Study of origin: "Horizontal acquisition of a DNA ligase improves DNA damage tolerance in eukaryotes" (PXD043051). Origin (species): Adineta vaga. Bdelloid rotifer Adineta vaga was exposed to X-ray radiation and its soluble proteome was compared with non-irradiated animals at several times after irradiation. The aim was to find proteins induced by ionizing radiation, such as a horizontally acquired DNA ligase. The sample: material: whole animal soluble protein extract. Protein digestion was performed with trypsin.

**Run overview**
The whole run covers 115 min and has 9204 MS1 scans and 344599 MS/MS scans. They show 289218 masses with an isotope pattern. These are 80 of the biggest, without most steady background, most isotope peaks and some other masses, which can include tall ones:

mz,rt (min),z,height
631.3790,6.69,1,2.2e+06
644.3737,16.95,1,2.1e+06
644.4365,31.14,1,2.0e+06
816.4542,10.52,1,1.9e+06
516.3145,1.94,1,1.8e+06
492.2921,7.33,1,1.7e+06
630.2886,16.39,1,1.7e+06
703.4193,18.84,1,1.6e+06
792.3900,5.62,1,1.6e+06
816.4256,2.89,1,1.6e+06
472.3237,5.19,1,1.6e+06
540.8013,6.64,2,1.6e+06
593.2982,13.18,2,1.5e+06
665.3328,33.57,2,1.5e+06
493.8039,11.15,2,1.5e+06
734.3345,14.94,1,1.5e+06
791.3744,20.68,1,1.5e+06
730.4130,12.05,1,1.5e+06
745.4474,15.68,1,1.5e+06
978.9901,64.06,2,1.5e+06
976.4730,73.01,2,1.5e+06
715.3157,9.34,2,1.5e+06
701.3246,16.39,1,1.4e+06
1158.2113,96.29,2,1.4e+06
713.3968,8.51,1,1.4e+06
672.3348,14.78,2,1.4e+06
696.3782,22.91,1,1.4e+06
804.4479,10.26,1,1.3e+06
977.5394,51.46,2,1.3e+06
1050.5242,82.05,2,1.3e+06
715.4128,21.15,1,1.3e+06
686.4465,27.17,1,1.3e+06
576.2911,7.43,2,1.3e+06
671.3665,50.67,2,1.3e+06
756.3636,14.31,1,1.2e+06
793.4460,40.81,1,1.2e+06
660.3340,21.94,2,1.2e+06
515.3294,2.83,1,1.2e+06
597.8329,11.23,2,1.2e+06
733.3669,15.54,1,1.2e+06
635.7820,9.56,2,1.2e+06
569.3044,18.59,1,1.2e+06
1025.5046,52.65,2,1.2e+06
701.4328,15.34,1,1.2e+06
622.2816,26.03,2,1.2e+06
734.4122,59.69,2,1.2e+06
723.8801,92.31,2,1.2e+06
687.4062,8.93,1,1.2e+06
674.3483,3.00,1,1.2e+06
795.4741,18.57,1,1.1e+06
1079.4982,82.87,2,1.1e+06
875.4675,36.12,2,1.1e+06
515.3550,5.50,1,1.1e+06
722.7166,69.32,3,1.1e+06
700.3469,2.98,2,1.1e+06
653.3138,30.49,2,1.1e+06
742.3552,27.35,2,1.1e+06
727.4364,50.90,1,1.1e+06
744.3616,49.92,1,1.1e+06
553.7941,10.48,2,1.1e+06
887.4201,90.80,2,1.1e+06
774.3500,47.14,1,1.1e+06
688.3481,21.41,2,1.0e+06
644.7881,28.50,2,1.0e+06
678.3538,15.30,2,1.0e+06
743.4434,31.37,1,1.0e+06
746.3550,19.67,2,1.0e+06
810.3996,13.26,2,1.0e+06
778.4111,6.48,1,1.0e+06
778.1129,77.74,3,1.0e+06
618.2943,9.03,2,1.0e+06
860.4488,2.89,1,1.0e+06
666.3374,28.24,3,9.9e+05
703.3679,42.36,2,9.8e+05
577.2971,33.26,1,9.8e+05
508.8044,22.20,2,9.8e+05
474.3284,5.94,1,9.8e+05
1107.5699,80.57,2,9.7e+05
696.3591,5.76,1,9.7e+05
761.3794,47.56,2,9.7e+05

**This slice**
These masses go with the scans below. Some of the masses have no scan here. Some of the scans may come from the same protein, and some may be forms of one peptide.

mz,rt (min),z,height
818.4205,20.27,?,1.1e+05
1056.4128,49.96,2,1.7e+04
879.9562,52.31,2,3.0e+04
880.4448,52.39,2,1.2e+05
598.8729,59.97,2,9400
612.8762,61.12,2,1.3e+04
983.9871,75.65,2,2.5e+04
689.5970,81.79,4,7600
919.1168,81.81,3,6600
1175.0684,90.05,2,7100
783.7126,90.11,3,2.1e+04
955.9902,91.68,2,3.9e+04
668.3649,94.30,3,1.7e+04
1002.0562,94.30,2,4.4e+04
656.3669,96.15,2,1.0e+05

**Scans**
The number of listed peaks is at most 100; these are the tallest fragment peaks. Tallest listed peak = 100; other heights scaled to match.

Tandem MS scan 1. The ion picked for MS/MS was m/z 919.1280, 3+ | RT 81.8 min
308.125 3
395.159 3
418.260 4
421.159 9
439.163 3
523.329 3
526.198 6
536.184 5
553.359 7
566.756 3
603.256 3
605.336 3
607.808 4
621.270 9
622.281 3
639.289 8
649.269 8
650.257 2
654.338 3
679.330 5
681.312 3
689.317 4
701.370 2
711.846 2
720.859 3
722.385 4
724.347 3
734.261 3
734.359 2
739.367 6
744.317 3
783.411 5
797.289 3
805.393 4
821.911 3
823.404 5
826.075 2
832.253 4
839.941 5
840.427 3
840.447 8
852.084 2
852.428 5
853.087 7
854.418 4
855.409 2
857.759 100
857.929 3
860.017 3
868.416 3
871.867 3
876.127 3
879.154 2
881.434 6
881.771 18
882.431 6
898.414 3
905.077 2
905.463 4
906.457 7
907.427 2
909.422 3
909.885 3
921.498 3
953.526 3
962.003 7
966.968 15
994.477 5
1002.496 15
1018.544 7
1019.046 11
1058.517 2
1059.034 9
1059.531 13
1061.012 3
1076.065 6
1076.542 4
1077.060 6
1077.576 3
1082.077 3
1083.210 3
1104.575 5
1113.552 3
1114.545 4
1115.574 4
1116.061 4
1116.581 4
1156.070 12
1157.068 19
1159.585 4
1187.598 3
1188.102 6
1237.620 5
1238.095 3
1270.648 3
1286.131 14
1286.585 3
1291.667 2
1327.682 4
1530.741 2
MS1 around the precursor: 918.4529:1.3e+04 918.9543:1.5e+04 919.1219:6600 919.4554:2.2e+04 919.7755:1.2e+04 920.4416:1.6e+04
Marked peaks:
y(4)	553.359
y(6) +DD	783.411
y(7) +G	840.427
y(8) +L	953.526
y(9) +C[+57.0215]	1113.552
y(10)²⁺ +T	607.808
y(11) +L	1327.682
y(14)²⁺ +THL	839.941
y(15)²⁺ +M	905.463
y(16)²⁺ +I	962.003
y(17)²⁺ +L	1018.544
y(18)²⁺ +D	1076.065
y(19)²⁺ +C[+57.0215]	1156.070
y(20)²⁺ +Y	1237.620
y(21)²⁺ +P	1286.131
y(21)³⁺	857.759
y(22)³⁺ +A	881.434
b(14)²⁺	821.911
y(7)-NH3	823.404
b(20)-H2O²⁺	1157.068
y(14)²⁺+i	840.447
y(17)²⁺+i	1019.046
What it could be:
- LAPYC[+57.0215]DLIMTHLLTC[+57.0215]LGDDKLHR: confident

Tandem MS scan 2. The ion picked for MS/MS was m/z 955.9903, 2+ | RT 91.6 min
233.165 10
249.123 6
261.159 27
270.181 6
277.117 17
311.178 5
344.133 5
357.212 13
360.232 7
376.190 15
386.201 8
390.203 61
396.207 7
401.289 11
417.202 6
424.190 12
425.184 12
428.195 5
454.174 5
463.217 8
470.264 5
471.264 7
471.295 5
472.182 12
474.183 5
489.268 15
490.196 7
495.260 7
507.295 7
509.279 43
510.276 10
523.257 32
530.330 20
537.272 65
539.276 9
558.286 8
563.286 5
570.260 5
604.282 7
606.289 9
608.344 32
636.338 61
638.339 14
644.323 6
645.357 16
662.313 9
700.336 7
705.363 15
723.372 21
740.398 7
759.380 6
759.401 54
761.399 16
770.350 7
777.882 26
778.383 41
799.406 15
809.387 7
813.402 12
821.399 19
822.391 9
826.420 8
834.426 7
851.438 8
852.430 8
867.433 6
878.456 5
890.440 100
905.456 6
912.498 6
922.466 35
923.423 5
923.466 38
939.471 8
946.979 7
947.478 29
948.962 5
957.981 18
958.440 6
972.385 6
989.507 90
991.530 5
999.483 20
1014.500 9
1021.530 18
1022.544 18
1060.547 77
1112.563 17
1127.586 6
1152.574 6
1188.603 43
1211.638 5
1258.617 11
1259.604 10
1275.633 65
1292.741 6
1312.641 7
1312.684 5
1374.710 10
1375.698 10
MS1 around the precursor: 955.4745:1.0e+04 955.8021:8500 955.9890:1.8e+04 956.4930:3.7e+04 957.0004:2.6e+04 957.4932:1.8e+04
Marked peaks:
y(3) +LLR	401.289
y(4) +E	530.330
y(5) +D	645.357
y(6) +N	759.401
y(7) +M	890.440
y(8) +V	989.507
y(8)²⁺	495.260
y(9) +A	1060.547
y(10) +Q	1188.603
y(11) +S	1275.633
y(12) +V	1374.710
y(13)²⁺ +F	761.399
b(2) +IF	261.159
b(3) +E	390.203
b(4) +F	537.272
b(5) +V	636.338
b(6) +S	723.372
b(7) +Q	851.438
b(8) +A	922.466
b(9) +V	1021.530
b(10) +M	1152.574
y(11)-NH3	1258.617
b(6)-H2O	705.363
a(2)	233.165
a(4)	509.279
a(5)	608.344
parent-H2O²⁺	946.979
parent-NH3²⁺	947.478
int FE-CO	249.123
int FE	277.117
int EFV	376.190
int VSQA	386.201
int FEF	424.190
int EFVS	463.217
int FEFV	523.257
b(8)+i	923.466
What it could be:
- IFEFVSQAVMNDELLR: confident

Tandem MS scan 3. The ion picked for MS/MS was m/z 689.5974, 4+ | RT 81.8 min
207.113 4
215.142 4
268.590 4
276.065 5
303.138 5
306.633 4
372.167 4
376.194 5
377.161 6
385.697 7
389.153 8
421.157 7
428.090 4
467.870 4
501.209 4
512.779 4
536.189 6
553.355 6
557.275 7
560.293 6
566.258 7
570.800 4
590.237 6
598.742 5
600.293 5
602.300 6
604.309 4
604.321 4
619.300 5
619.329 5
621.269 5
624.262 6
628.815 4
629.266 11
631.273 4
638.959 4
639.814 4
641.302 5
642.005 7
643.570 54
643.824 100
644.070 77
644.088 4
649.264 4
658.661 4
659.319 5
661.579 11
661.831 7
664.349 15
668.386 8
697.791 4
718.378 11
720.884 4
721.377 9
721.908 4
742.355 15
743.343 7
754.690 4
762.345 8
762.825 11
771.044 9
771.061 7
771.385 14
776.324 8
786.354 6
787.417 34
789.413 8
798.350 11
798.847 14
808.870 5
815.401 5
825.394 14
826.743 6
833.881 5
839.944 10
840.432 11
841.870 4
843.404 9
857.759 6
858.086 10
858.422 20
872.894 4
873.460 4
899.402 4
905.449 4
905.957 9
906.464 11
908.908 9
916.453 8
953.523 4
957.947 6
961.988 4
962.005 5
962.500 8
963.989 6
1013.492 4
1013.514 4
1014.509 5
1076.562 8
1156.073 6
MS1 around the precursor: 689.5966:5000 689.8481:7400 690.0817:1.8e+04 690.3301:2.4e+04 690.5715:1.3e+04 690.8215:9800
The same neutral mass as scan 1, in a different charge state and at about the same time. Recurring here: that scan's y(4), y(7), y(8), y(14)²⁺, y(15)²⁺, y(16)²⁺, y(19)²⁺ and y(21)³⁺.
Marked peaks:
y(4)	553.355
y(5) +D	668.386
y(7) +GD	840.432
y(8) +L	953.523
y(9)²⁺ +C[+57.0215]	557.275
y(11)²⁺ +LT	664.349
y(12)²⁺ +L	720.884
y(13)²⁺ +H	789.413
y(14)²⁺ +T	839.944
y(14)³⁺	560.293
y(15)²⁺ +M	905.449
y(16)²⁺ +I	962.005
y(19)²⁺ +C[+57.0215]DL	1156.073
y(19)³⁺	771.044
y(20)³⁺ +Y	825.394
y(20)⁴⁺	619.300
y(21)³⁺ +P	857.759
y(21)⁴⁺	643.570
b(13)²⁺	771.385
b(21)³⁺	815.401
y(21)⁴⁺+i	643.824
y(21)⁴⁺+2i	644.070
y(16)²⁺+i	962.500
What it could be:
- LAPYC[+57.0215]DLIMTHLLTC[+57.0215]LGDDKLHR: confident

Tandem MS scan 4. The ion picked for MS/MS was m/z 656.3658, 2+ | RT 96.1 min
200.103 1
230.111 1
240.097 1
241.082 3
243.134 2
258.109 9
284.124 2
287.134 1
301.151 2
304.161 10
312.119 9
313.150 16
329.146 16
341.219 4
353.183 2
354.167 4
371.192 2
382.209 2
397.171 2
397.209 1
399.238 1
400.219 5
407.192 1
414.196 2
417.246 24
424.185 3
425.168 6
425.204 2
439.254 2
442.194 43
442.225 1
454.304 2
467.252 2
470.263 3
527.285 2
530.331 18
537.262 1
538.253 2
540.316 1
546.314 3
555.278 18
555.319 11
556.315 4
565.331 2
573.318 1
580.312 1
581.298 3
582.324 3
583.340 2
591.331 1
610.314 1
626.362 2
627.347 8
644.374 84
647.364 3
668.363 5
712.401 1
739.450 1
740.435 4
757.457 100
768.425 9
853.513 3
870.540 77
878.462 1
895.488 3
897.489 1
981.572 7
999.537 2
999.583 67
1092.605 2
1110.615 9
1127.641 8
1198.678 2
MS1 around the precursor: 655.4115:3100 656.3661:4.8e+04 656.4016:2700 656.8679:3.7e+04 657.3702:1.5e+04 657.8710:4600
Marked peaks:
y(2) +ER	304.161
y(3) +L	417.246
y(4) +I	530.331
y(5) +N	644.374
y(6) +I	757.457
y(7) +L	870.540
y(8) +E	999.583
y(9) +Q	1127.641
y(10) +A	1198.678
b(3) +[+42.0106]-AAQ	313.150
b(4) +E	442.194
b(5) +L	555.278
b(6) +I	668.363
b(8) +NI	895.488
y(2)-NH3	287.134
y(3)-H2O	399.238
y(3)-NH3	400.219
y(5)-H2O	626.362
y(5)-NH3	627.347
y(6)-H2O	739.450
y(6)-NH3	740.435
y(7)-NH3	853.513
y(8)-H2O	981.572
y(9)-NH3	1110.615
y(9)-H2O²⁺	555.319
y(10)-NH3²⁺	591.331
b(4)-H2O	424.185
b(4)-NH3	425.168
b(5)-H2O	537.262
b(5)-NH3	538.253
b(8)-NH3	878.462
a(4)	414.196
a(5)	527.285
parent-H2O²⁺	647.364
int AQ	200.103
int QE-H2O	240.097
int EL	243.134
int QE	258.109
int AQE	329.146
int LIN	341.219
int QEL-H2O	353.183
int QEL	371.192
int LINI	454.304
int ELIN	470.263
What it could be:
- [+42.0106]-AAQELINILER: confident

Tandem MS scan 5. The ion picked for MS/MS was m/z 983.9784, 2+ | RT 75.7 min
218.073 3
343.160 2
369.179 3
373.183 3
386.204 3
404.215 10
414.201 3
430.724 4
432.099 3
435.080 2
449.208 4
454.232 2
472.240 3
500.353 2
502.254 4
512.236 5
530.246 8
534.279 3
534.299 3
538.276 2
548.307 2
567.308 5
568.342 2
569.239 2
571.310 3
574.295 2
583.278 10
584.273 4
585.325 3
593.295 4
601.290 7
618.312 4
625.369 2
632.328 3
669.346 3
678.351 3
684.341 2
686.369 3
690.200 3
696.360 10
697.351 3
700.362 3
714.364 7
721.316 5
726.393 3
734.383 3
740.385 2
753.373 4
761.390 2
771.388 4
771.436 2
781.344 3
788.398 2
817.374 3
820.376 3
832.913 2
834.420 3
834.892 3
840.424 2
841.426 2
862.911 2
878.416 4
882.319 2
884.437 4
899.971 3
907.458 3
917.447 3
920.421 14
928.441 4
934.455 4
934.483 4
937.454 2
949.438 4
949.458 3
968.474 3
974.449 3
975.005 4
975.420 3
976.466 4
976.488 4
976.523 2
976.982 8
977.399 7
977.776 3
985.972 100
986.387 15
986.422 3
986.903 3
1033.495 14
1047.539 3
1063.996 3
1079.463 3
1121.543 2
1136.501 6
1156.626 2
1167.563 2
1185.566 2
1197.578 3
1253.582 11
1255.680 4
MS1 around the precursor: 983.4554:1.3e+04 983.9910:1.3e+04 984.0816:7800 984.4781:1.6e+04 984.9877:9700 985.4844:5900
Marked peaks:
y(3) +EQK	404.215
y(5) +DI	632.328
y(7) +C[+57.0215]Q	920.421
y(8) +I	1033.495
y(10) +GY	1253.582
y(14)²⁺	840.424
b(5)	530.246
b(6) +A	601.290
b(7) +L	714.364
b(8) +G	771.388
b(9) +Y	934.455
b(10) +I	1047.539
y(3)-H2O	386.204
b(5)-H2O	512.236
b(6)-H2O	583.278
b(7)-H2O	696.360
b(8)-H2O	753.373
a(5)	502.254
a(7)	686.369
What it could be:
- EASLEALGYIC[+57.0215]QDIEQK: confident

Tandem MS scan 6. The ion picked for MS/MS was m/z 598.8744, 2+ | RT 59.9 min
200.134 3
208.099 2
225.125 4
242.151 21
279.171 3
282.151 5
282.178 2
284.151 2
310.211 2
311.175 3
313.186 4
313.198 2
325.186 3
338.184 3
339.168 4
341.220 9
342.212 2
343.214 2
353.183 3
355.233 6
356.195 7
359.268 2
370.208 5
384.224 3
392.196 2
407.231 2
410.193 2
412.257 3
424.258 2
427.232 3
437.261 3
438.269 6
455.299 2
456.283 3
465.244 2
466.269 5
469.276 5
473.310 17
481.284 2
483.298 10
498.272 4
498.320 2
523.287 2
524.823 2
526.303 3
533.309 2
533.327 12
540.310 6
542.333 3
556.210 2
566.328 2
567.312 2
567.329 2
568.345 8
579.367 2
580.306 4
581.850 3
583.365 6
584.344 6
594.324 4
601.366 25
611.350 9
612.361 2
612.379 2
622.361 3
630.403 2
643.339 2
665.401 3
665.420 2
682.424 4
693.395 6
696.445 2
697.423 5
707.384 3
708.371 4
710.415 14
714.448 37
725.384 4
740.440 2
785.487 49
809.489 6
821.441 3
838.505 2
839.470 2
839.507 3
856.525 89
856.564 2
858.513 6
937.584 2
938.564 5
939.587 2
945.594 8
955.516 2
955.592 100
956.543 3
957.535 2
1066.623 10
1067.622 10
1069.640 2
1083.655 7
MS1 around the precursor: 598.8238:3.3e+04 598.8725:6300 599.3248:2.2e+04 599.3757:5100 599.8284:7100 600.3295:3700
Marked peaks:
y(3) +LVK	359.268
y(4) +N	473.310
y(5) +Q	601.366
y(6) +L	714.448
y(7) +A	785.487
y(8) +A	856.525
y(9) +V	955.592
y(10) +Q	1083.655
y(10)²⁺	542.333
b(2) +IQ	242.151
b(3) +V	341.220
b(4) +A	412.257
b(5) +A	483.298
y(4)-H2O	455.299
y(4)-NH3	456.283
y(5)-NH3	584.344
y(6)-NH3	697.423
y(8)-NH3	839.507
y(9)-NH3	938.564
y(10)-NH3	1066.623
b(2)-NH3	225.125
b(5)-NH3	466.269
b(8)-NH3	821.441
int ALQ	313.186
int VAAL	355.233
int LQN	356.195
int QVAA	370.208
int AALQ	384.224
int ALQN	427.232
int LQNL	469.276
y(10)-NH3+i	1067.622
What it could be:
- IQVAALQNLVK: likely
- IQVAAIQNLVK: unlikely

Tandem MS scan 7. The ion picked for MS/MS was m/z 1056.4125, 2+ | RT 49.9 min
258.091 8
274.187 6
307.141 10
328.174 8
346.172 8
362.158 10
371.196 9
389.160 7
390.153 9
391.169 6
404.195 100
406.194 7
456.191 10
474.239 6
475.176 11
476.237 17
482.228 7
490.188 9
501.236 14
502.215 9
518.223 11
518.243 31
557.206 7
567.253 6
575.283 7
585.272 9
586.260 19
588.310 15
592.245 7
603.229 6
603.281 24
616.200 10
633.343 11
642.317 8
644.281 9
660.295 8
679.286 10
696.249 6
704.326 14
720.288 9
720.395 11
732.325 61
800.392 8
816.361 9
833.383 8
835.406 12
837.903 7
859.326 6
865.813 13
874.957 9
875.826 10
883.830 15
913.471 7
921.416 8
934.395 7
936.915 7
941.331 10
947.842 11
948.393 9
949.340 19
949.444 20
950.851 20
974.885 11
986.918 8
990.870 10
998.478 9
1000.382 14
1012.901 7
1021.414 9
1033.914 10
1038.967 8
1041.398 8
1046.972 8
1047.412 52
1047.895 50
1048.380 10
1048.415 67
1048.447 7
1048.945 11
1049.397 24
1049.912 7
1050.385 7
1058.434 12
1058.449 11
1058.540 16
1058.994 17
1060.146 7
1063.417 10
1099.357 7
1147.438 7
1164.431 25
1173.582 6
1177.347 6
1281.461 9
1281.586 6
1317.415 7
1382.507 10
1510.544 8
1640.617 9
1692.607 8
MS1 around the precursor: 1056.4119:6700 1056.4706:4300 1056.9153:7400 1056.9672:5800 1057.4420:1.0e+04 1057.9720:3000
Marked peaks:
y(2) +C[+57.0215]K	307.141
y(3) +P	404.195
y(4) +N	518.243
y(5) +W	704.326
y(8) +DDD	1049.397
y(9) +D	1164.431
y(14)²⁺	883.830
y(15)²⁺ +M	949.340
b(4)	474.239
b(5) +E	603.281
b(6) +E	732.325
b(7) +T	833.383
b(8) +D	948.393
b(9) +D	1063.417
y(16)-H2O²⁺	990.870
b(3)-H2O	328.174
b(5)-H2O	585.272
b(5)-NH3	586.260
a(5)	575.283
parent-H2O²⁺	1047.412
parent-NH3²⁺	1047.895
What it could be:
- LTMQEETDDDDDWNPC[+57.0215]K: confident

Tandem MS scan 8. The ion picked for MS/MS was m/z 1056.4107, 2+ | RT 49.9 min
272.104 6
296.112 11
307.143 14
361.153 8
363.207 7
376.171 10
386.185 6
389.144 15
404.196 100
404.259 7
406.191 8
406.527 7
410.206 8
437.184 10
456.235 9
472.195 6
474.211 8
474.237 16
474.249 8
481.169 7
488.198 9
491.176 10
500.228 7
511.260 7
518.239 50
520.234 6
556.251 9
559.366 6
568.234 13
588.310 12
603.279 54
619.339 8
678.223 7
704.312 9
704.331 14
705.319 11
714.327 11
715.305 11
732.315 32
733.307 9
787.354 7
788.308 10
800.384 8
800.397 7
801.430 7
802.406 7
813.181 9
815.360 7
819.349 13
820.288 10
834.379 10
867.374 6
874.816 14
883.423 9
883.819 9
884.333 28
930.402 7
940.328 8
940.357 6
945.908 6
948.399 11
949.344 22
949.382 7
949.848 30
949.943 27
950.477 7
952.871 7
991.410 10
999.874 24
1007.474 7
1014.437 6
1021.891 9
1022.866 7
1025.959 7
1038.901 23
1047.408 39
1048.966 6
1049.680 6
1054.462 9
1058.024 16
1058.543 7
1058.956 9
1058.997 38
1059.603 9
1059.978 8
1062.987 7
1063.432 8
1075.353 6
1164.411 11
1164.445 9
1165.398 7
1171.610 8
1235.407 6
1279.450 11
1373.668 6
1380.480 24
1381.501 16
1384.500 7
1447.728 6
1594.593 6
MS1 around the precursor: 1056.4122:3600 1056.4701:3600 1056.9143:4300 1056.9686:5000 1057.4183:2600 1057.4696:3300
The same precursor as scan 7 and at about the same time. Recurring here: scan 7's b(9), y(2), y(3), y(4), y(5), y(9), y(14)²⁺ and y(15)²⁺.
Marked peaks:
y(2) +C[+57.0215]K	307.143
y(3) +P	404.196
y(4) +N	518.239
y(5) +W	704.312
y(6) +D	819.349
y(9) +DDD	1164.411
y(10) +D	1279.450
y(11) +T	1380.480
y(14)²⁺ +QEE	883.819
y(15)²⁺ +M	949.344
y(16)²⁺ +T	999.874
b(4)	474.237
b(5) +E	603.279
b(6) +E	732.315
b(8) +TD	948.399
b(9) +D	1063.432
b(13)	1594.593
y(3)-H2O	386.185
y(4)-H2O	500.228
y(14)-H2O²⁺	874.816
y(15)-H2O²⁺	940.328
b(4)-H2O	456.235
b(6)-NH3	715.305
b(7)-H2O	815.360
b(8)-H2O	930.402
a(6)	704.331
parent-H2O²⁺	1047.408
int TMQ	361.153
int QEET	488.198
y(15)²⁺+i	949.848
What it could be:
- LTMQEETDDDDDWNPC[+57.0215]K: confident

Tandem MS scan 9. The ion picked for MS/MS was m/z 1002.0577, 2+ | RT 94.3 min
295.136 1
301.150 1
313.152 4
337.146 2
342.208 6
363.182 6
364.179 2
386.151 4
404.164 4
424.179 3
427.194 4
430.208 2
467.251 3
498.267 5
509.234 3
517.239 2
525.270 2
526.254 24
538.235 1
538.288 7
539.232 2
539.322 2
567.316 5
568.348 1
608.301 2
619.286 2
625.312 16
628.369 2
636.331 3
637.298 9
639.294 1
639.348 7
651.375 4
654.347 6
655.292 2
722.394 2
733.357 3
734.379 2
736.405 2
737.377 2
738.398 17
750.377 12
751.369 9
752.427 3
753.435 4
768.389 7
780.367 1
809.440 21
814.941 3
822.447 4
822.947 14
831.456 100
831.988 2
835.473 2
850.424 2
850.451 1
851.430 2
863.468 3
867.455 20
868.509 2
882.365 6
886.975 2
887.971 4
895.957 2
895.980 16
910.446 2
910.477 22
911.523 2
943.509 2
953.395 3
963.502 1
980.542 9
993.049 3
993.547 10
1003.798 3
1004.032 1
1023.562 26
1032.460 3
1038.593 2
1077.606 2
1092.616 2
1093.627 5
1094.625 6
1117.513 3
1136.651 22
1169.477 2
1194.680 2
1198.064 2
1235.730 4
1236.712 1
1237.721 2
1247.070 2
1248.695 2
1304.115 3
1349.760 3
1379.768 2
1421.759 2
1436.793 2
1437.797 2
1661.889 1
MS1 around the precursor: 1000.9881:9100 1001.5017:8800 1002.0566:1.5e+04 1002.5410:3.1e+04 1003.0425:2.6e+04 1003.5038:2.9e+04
Marked peaks:
y(3) +GMR	363.182
y(4) +Y	526.254
y(5) +V	625.312
y(6) +L	738.398
y(7) +A	809.440
y(8) +T	910.477
y(9) +L	1023.562
y(10) +I	1136.651
y(11) +V	1235.730
y(12) +N	1349.760
y(13) +S	1436.793
y(15) +PQ	1661.889
y(15)²⁺	831.456
y(16)²⁺ +E	895.980
b(3) +VLE	342.208
b(5) +PQ	567.316
b(6) +S	654.347
b(7) +N	768.389
b(8) +V	867.455
b(9) +I	980.542
b(10) +L	1093.627
b(11) +T	1194.680
y(15)-H2O²⁺	822.447
y(15)-NH3²⁺	822.947
y(16)-H2O²⁺	886.975
y(17)-H2O²⁺	943.509
b(6)-H2O	636.331
b(7)-H2O	750.377
b(7)-NH3	751.369
b(8)-NH3	850.424
b(9)-NH3	963.502
b(12)-NH3	1248.695
a(5)	539.322
parent-H2O²⁺	993.049
parent-NH3²⁺	993.547
int SNV	301.150
int PQS	313.152
int PQSN	427.194
int PQSNVI	639.348
b(8)-NH3+i	851.430
y(13)+i	1437.797
What it could be:
- VLEPQSNVILTALVYGMR: confident

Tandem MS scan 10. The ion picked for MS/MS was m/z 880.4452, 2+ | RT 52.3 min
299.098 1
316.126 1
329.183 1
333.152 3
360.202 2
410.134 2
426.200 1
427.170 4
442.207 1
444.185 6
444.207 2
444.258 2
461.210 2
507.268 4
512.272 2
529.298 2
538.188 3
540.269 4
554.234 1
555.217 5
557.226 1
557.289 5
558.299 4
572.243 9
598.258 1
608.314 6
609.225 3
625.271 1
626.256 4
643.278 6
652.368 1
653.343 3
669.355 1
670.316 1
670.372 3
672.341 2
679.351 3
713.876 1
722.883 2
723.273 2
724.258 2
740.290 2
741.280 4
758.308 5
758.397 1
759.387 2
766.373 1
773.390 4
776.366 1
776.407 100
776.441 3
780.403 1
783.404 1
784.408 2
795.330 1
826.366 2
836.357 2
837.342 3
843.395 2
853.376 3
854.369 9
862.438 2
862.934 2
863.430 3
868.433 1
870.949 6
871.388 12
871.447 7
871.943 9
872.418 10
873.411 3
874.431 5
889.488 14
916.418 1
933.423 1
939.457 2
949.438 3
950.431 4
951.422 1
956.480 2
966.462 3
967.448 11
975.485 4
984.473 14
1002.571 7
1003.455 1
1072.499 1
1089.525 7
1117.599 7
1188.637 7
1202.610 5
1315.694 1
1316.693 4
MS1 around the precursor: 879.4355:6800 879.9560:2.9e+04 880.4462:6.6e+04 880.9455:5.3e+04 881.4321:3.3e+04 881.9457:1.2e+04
Marked peaks:
y(4)	444.258
y(5) +N	558.299
y(6) +N	672.341
y(7) +T	773.390
y(8) +T	874.431
y(9) +T	975.485
y(10) +N	1089.525
y(11) +L	1202.610
y(12) +I	1315.694
y(14)²⁺ +SD	759.387
b(3) +QLS	329.183
b(4) +D	444.207
b(5) +I	557.289
b(6) +L	670.372
y(10)-NH3	1072.499
b(4)-H2O	426.200
b(5)-NH3	540.269
b(6)-H2O	652.368
b(6)-NH3	653.343
b(8)-NH3	868.433
a(5)	529.298
parent-H2O²⁺	870.949
parent-NH3²⁺	871.447
parent-NH3²⁺+i	871.943
y(12)+i	1316.693
What it could be:
- QLSDILNTTTNNPTAR with an M+1 precursor: probable

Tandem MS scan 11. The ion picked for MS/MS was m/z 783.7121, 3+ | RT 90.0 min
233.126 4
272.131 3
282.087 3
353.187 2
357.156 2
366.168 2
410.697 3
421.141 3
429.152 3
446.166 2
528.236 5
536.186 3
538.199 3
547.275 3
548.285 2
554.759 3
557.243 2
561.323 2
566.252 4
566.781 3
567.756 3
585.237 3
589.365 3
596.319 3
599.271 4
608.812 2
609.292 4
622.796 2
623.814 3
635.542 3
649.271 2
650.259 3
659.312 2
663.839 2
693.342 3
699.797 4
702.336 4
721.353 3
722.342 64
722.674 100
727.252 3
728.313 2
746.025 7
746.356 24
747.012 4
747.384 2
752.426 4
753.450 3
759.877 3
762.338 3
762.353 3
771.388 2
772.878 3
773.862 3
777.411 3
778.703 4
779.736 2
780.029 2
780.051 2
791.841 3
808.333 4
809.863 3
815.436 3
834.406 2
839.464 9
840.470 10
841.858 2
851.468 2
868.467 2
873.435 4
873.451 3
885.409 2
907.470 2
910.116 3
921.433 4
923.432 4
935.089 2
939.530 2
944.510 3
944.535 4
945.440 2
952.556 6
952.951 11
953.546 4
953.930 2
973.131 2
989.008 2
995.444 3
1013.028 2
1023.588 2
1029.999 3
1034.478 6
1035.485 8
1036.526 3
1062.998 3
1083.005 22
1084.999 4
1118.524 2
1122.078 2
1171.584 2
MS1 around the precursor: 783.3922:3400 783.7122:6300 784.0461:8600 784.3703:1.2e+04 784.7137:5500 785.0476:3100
Relative to scan 3, this peptide measures about 406.25 Da lighter. Shared peaks include scan 3's b(13)²⁺. Moved by the same mass, divided by the ion's charge: scan 3's y(8) to 547.275 (y(5) here), y(15)²⁺ to 702.336 (y(12)²⁺ here), y(19)²⁺ to 952.951 (y(16)²⁺ here), y(21)³⁺ to 722.342 (y(18)³⁺ here).
Marked peaks:
y(5)	547.275
y(8) +LTC[+57.0215]	921.433
y(10) +HL	1171.584
y(12)²⁺ +MT	702.336
y(16)²⁺	952.951
y(17)²⁺ +Y	1034.478
y(18)²⁺ +P	1083.005
y(18)³⁺	722.342
y(19)²⁺ +A	1118.524
b(13)²⁺	771.388
b(18)-H2O²⁺	1035.485
y(18)³⁺+i	722.674
What it could be:
- LAPYC[+57.0215]DLIMTHLLTC[+57.0215]LGDDK: probable

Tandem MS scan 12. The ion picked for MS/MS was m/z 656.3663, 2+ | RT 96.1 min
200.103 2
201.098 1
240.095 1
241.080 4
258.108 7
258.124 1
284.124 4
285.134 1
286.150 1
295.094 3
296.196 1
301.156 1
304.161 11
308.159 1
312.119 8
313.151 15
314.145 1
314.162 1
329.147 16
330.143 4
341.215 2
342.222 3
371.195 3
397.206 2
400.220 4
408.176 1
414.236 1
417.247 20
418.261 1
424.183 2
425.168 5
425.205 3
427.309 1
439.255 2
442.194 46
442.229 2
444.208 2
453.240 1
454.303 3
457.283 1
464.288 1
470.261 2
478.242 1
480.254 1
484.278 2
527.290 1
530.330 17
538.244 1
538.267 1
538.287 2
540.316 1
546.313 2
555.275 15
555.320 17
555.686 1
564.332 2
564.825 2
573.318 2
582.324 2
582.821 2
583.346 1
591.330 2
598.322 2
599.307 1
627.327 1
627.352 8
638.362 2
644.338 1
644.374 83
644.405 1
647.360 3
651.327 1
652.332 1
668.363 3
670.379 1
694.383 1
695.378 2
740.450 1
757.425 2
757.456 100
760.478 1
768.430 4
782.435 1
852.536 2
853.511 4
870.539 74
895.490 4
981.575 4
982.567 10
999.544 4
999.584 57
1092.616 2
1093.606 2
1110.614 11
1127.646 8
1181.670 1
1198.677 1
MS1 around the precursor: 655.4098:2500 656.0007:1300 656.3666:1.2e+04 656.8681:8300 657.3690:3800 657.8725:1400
The same precursor as scan 4 and at about the same time. Shared peaks include scan 4's y(3), y(4), y(5), y(6), y(7), y(8), y(9) and y(10).
Marked peaks:
y(2) +ER	304.161
y(3) +L	417.247
y(4) +I	530.330
y(5) +N	644.374
y(6) +I	757.456
y(7) +L	870.539
y(8) +E	999.584
y(9) +Q	1127.646
y(9)²⁺	564.332
y(10) +A	1198.677
b(3) +[+42.0106]-AAQ	313.151
b(4) +E	442.194
b(5) +L	555.275
b(6) +I	668.363
b(8) +NI	895.490
y(2)-H2O	286.150
y(3)-NH3	400.220
y(5)-NH3	627.352
y(7)-H2O	852.536
y(7)-NH3	853.511
y(8)-H2O	981.575
y(8)-NH3	982.567
y(9)-NH3	1110.614
y(9)-H2O²⁺	555.320
y(10)-NH3²⁺	591.330
b(4)-H2O	424.183
b(4)-NH3	425.168
b(5)-NH3	538.244
b(6)-NH3	651.327
parent-H2O²⁺	647.360
int AQ	200.103
int QE	258.108
int AQE	329.147
int QEL	371.195
int AQEL	442.229
int LINI	454.303
int ELIN	470.261
int QELI	484.278
What it could be:
- [+42.0106]-AAQELINILER: confident

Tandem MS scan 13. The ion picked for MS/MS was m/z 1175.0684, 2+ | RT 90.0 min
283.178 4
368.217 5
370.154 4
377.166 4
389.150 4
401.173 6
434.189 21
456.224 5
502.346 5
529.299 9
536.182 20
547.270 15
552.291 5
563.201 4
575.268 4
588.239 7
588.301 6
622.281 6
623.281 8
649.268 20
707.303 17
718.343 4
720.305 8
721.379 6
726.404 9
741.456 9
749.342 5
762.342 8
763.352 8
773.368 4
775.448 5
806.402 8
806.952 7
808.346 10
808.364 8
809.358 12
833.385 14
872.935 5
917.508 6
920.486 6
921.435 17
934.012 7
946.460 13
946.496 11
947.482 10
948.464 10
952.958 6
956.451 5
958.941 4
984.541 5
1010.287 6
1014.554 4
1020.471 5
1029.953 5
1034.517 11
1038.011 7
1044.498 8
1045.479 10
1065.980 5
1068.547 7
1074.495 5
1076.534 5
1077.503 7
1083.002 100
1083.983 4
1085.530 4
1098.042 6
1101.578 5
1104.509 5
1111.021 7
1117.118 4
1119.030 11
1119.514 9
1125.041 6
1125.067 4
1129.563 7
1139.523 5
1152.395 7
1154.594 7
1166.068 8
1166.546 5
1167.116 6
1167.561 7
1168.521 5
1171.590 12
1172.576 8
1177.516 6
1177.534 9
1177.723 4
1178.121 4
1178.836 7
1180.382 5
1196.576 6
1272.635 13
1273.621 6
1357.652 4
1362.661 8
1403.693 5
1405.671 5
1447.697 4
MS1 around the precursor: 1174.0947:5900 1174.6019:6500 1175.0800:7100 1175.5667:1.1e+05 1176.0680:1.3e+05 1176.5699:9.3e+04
Same neutral mass as scan 11, at another charge and at about the same time. Recurring here: scan 11's y(5), y(8), y(10), y(16)²⁺ and y(18)²⁺.
Marked peaks:
y(3) +DDK	377.166
y(4) +G	434.189
y(5) +L	547.270
y(6) +C[+57.0215]	707.303
y(7) +T	808.346
y(8) +L	921.435
y(9) +L	1034.517
y(10) +H	1171.590
y(11) +T	1272.635
y(12) +M	1403.693
y(15)²⁺ +DLI	872.935
y(16)²⁺ +C[+57.0215]	952.958
y(18)²⁺ +PY	1083.002
b(6)	720.305
b(7) +L	833.385
b(8) +I	946.460
b(9) +M	1077.503
b(18)²⁺	1044.498
y(14)-H2O²⁺	806.402
y(18)-NH3²⁺	1074.495
parent-H2O²⁺	1166.068
parent-NH3²⁺	1166.546
int MTH	370.154
int C[+57.0215]DL	389.150
int PYC[+57.0215]D	536.182
int PYC[+57.0215]DL	649.268
What it could be:
- LAPYC[+57.0215]DLIMTHLLTC[+57.0215]LGDDK: confident

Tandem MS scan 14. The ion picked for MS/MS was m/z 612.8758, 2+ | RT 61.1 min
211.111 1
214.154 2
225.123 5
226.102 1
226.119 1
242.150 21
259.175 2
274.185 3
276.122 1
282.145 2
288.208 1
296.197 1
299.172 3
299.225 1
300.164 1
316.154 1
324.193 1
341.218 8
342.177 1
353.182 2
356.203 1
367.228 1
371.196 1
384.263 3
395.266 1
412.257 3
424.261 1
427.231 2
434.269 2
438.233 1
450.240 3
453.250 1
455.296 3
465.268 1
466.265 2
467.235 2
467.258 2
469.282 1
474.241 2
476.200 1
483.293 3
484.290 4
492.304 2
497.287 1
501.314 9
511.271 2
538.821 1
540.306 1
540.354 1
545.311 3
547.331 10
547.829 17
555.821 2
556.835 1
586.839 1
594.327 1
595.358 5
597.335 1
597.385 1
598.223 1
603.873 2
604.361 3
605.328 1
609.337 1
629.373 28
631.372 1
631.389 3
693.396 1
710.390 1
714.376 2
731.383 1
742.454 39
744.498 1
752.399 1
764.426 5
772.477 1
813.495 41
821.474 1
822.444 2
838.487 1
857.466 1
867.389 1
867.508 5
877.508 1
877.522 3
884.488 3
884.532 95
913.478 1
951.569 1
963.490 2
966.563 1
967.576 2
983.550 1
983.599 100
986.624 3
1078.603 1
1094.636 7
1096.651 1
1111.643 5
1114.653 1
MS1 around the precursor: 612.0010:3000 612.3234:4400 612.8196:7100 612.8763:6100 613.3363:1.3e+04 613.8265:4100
Marked peaks:
y(2) +VR	274.185
y(4) +NL	501.314
y(5) +Q	629.373
y(6) +L	742.454
y(7) +A	813.495
y(8) +A	884.532
y(9) +V	983.599
y(9)²⁺	492.304
b(2) +IQ	242.150
b(3) +V	341.218
b(4) +A	412.257
b(5) +A	483.293
b(9)	951.569
y(4)-NH3	484.290
y(8)-NH3	867.508
y(10)-NH3	1094.636
b(2)-NH3	225.123
b(3)-NH3	324.193
b(5)-NH3	466.265
a(2)	214.154
a(4)	384.263
a(5)	455.296
parent-H2O²⁺	603.873
parent-NH3²⁺	604.361
int QVA	299.172
int ALQN	427.231
What it could be:
- IQVAALQNLVR: confident

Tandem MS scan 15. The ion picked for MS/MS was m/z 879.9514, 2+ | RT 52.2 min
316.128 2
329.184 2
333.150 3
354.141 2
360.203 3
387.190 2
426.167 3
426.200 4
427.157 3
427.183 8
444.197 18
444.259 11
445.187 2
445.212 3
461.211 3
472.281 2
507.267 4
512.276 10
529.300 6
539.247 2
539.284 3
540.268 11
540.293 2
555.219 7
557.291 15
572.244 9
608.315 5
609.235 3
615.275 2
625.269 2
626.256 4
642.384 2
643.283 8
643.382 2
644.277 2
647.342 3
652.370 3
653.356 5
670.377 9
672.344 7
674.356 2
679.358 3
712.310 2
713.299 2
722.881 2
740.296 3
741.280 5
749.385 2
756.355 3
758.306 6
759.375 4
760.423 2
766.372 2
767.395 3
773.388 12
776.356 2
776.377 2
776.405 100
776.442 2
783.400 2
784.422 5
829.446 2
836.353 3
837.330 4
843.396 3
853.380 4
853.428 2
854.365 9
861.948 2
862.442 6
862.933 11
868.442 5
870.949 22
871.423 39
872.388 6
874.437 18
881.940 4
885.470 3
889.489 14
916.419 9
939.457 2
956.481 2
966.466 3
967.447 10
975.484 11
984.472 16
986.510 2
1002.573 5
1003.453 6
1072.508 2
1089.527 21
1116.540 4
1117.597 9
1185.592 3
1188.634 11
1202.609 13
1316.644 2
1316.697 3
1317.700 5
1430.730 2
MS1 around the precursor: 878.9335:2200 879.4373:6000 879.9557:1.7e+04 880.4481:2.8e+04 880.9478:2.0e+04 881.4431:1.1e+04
Marked peaks:
y(4)	444.259
y(6) +NN	672.344
y(7) +T	773.388
y(8) +T	874.437
y(9) +T	975.484
y(10) +N	1089.527
y(11) +L	1202.609
y(13) +DI	1430.730
y(14)²⁺ +S	759.375
b(3) +QLS	329.184
b(5) +DI	557.291
b(6) +L	670.377
b(7) +N	784.422
b(8) +T	885.470
b(9) +T	986.510
y(5)-H2O	540.293
y(7)-NH3	756.355
y(10)-NH3	1072.508
y(11)-NH3	1185.592
b(4)-H2O	426.200
b(4)-NH3	427.183
b(5)-H2O	539.284
b(5)-NH3	540.268
b(6)-H2O	652.370
b(6)-NH3	653.356
b(7)-NH3	767.395
b(8)-NH3	868.442
a(5)	529.300
a(6)	642.384
parent-H2O²⁺	870.949
parent-NH3²⁺	871.423
What it could be:
- QLSDILNTTTNNPTAR: confident

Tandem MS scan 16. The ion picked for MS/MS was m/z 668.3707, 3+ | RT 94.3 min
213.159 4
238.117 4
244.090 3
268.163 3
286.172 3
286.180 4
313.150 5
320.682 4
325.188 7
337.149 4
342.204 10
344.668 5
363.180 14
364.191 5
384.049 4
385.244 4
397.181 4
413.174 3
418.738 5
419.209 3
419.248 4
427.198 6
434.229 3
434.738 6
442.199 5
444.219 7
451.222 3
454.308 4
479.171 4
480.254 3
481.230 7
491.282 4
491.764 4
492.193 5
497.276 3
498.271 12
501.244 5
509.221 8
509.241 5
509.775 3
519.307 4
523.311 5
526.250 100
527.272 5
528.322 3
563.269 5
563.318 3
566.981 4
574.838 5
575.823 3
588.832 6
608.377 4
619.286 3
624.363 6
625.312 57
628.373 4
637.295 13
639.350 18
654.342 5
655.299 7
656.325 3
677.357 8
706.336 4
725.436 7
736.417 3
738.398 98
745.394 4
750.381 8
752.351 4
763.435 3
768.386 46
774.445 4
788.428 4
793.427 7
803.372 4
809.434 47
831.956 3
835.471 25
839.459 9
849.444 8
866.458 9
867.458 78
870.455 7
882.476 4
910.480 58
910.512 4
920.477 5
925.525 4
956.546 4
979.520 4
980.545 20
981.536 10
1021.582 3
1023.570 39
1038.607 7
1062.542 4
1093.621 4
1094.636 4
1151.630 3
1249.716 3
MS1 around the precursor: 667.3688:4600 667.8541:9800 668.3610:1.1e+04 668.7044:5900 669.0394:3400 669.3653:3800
The same neutral mass as scan 9, in a different charge state and at about the same time. Shared peaks include that scan's b(10), y(3), y(4), y(5), y(6), y(7), y(8) and y(9).
Marked peaks:
y(3) +GMR	363.180
y(4) +Y	526.250
y(5) +V	625.312
y(6) +L	738.398
y(7) +A	809.434
y(8) +T	910.480
y(9) +L	1023.570
b(2) +VL	213.159
b(3) +E	342.204
b(6) +PQS	654.342
b(7) +N	768.386
b(8) +V	867.458
b(9) +I	980.545
b(10) +L	1093.621
y(4)-NH3	509.221
b(7)-H2O	750.381
b(8)-H2O	849.444
a(8)	839.459
int PQS	313.150
int TALV	385.244
int PQSNVI	639.350
What it could be:
- VLEPQSNVILTALVYGMR: confident

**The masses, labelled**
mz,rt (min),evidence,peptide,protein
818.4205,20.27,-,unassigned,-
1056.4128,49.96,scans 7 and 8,LTMQEETDDDDDWNPC[+57.0215]K,a variant or close relative of Importin N-terminal domain-containing protein (A0A814YVL5)
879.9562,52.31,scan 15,QLSDILNTTTNNPTAR,Importin N-terminal domain-containing protein (A0A814YVL5)
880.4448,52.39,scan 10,QLSDILNTTTNNPTAR with an M+1 precursor,Importin N-terminal domain-containing protein (A0A814YVL5)
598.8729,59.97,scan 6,IQVAALQNLVK (I or L uncertain),a variant or close relative of Importin N-terminal domain-containing protein (A0A814YVL5)
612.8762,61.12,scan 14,IQVAALQNLVR,Importin N-terminal domain-containing protein (A0A814YVL5)
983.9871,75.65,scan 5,EASLEALGYIC[+57.0215]QDIEQK,Importin N-terminal domain-containing protein (A0A814YVL5)
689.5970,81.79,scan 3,LAPYC[+57.0215]DLIMTHLLTC[+57.0215]LGDDKLHR,a variant or close relative of Importin N-terminal domain-containing protein (A0A814YVL5)
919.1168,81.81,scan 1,LAPYC[+57.0215]DLIMTHLLTC[+57.0215]LGDDKLHR,a variant or close relative of Importin N-terminal domain-containing protein (A0A814YVL5)
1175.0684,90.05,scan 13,LAPYC[+57.0215]DLIMTHLLTC[+57.0215]LGDDK,a variant or close relative of Importin N-terminal domain-containing protein (A0A814YVL5)
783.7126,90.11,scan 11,LAPYC[+57.0215]DLIMTHLLTC[+57.0215]LGDDK,a variant or close relative of Importin N-terminal domain-containing protein (A0A814YVL5)
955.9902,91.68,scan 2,IFEFVSQAVMNDELLR,a variant or close relative of Importin N-terminal domain-containing protein (A0A814YVL5)
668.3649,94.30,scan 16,VLEPQSNVILTALVYGMR,Importin N-terminal domain-containing protein (A0A814YVL5)
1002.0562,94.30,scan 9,VLEPQSNVILTALVYGMR,Importin N-terminal domain-containing protein (A0A814YVL5)
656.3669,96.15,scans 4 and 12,[+42.0106]-AAQELINILER,a variant or close relative of Importin N-terminal domain-containing protein (A0A814YVL5)

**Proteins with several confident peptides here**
- Scans 1, 2, 3, 4, 5, 6, 7, 8, 9, 10, 11, 12, 13, 14, 15 and 16: 10 peptides of Importin N-terminal domain-containing protein (EDS130_LOCUS27119, A0A814YVL5, Adineta ricciae) or of its close relatives.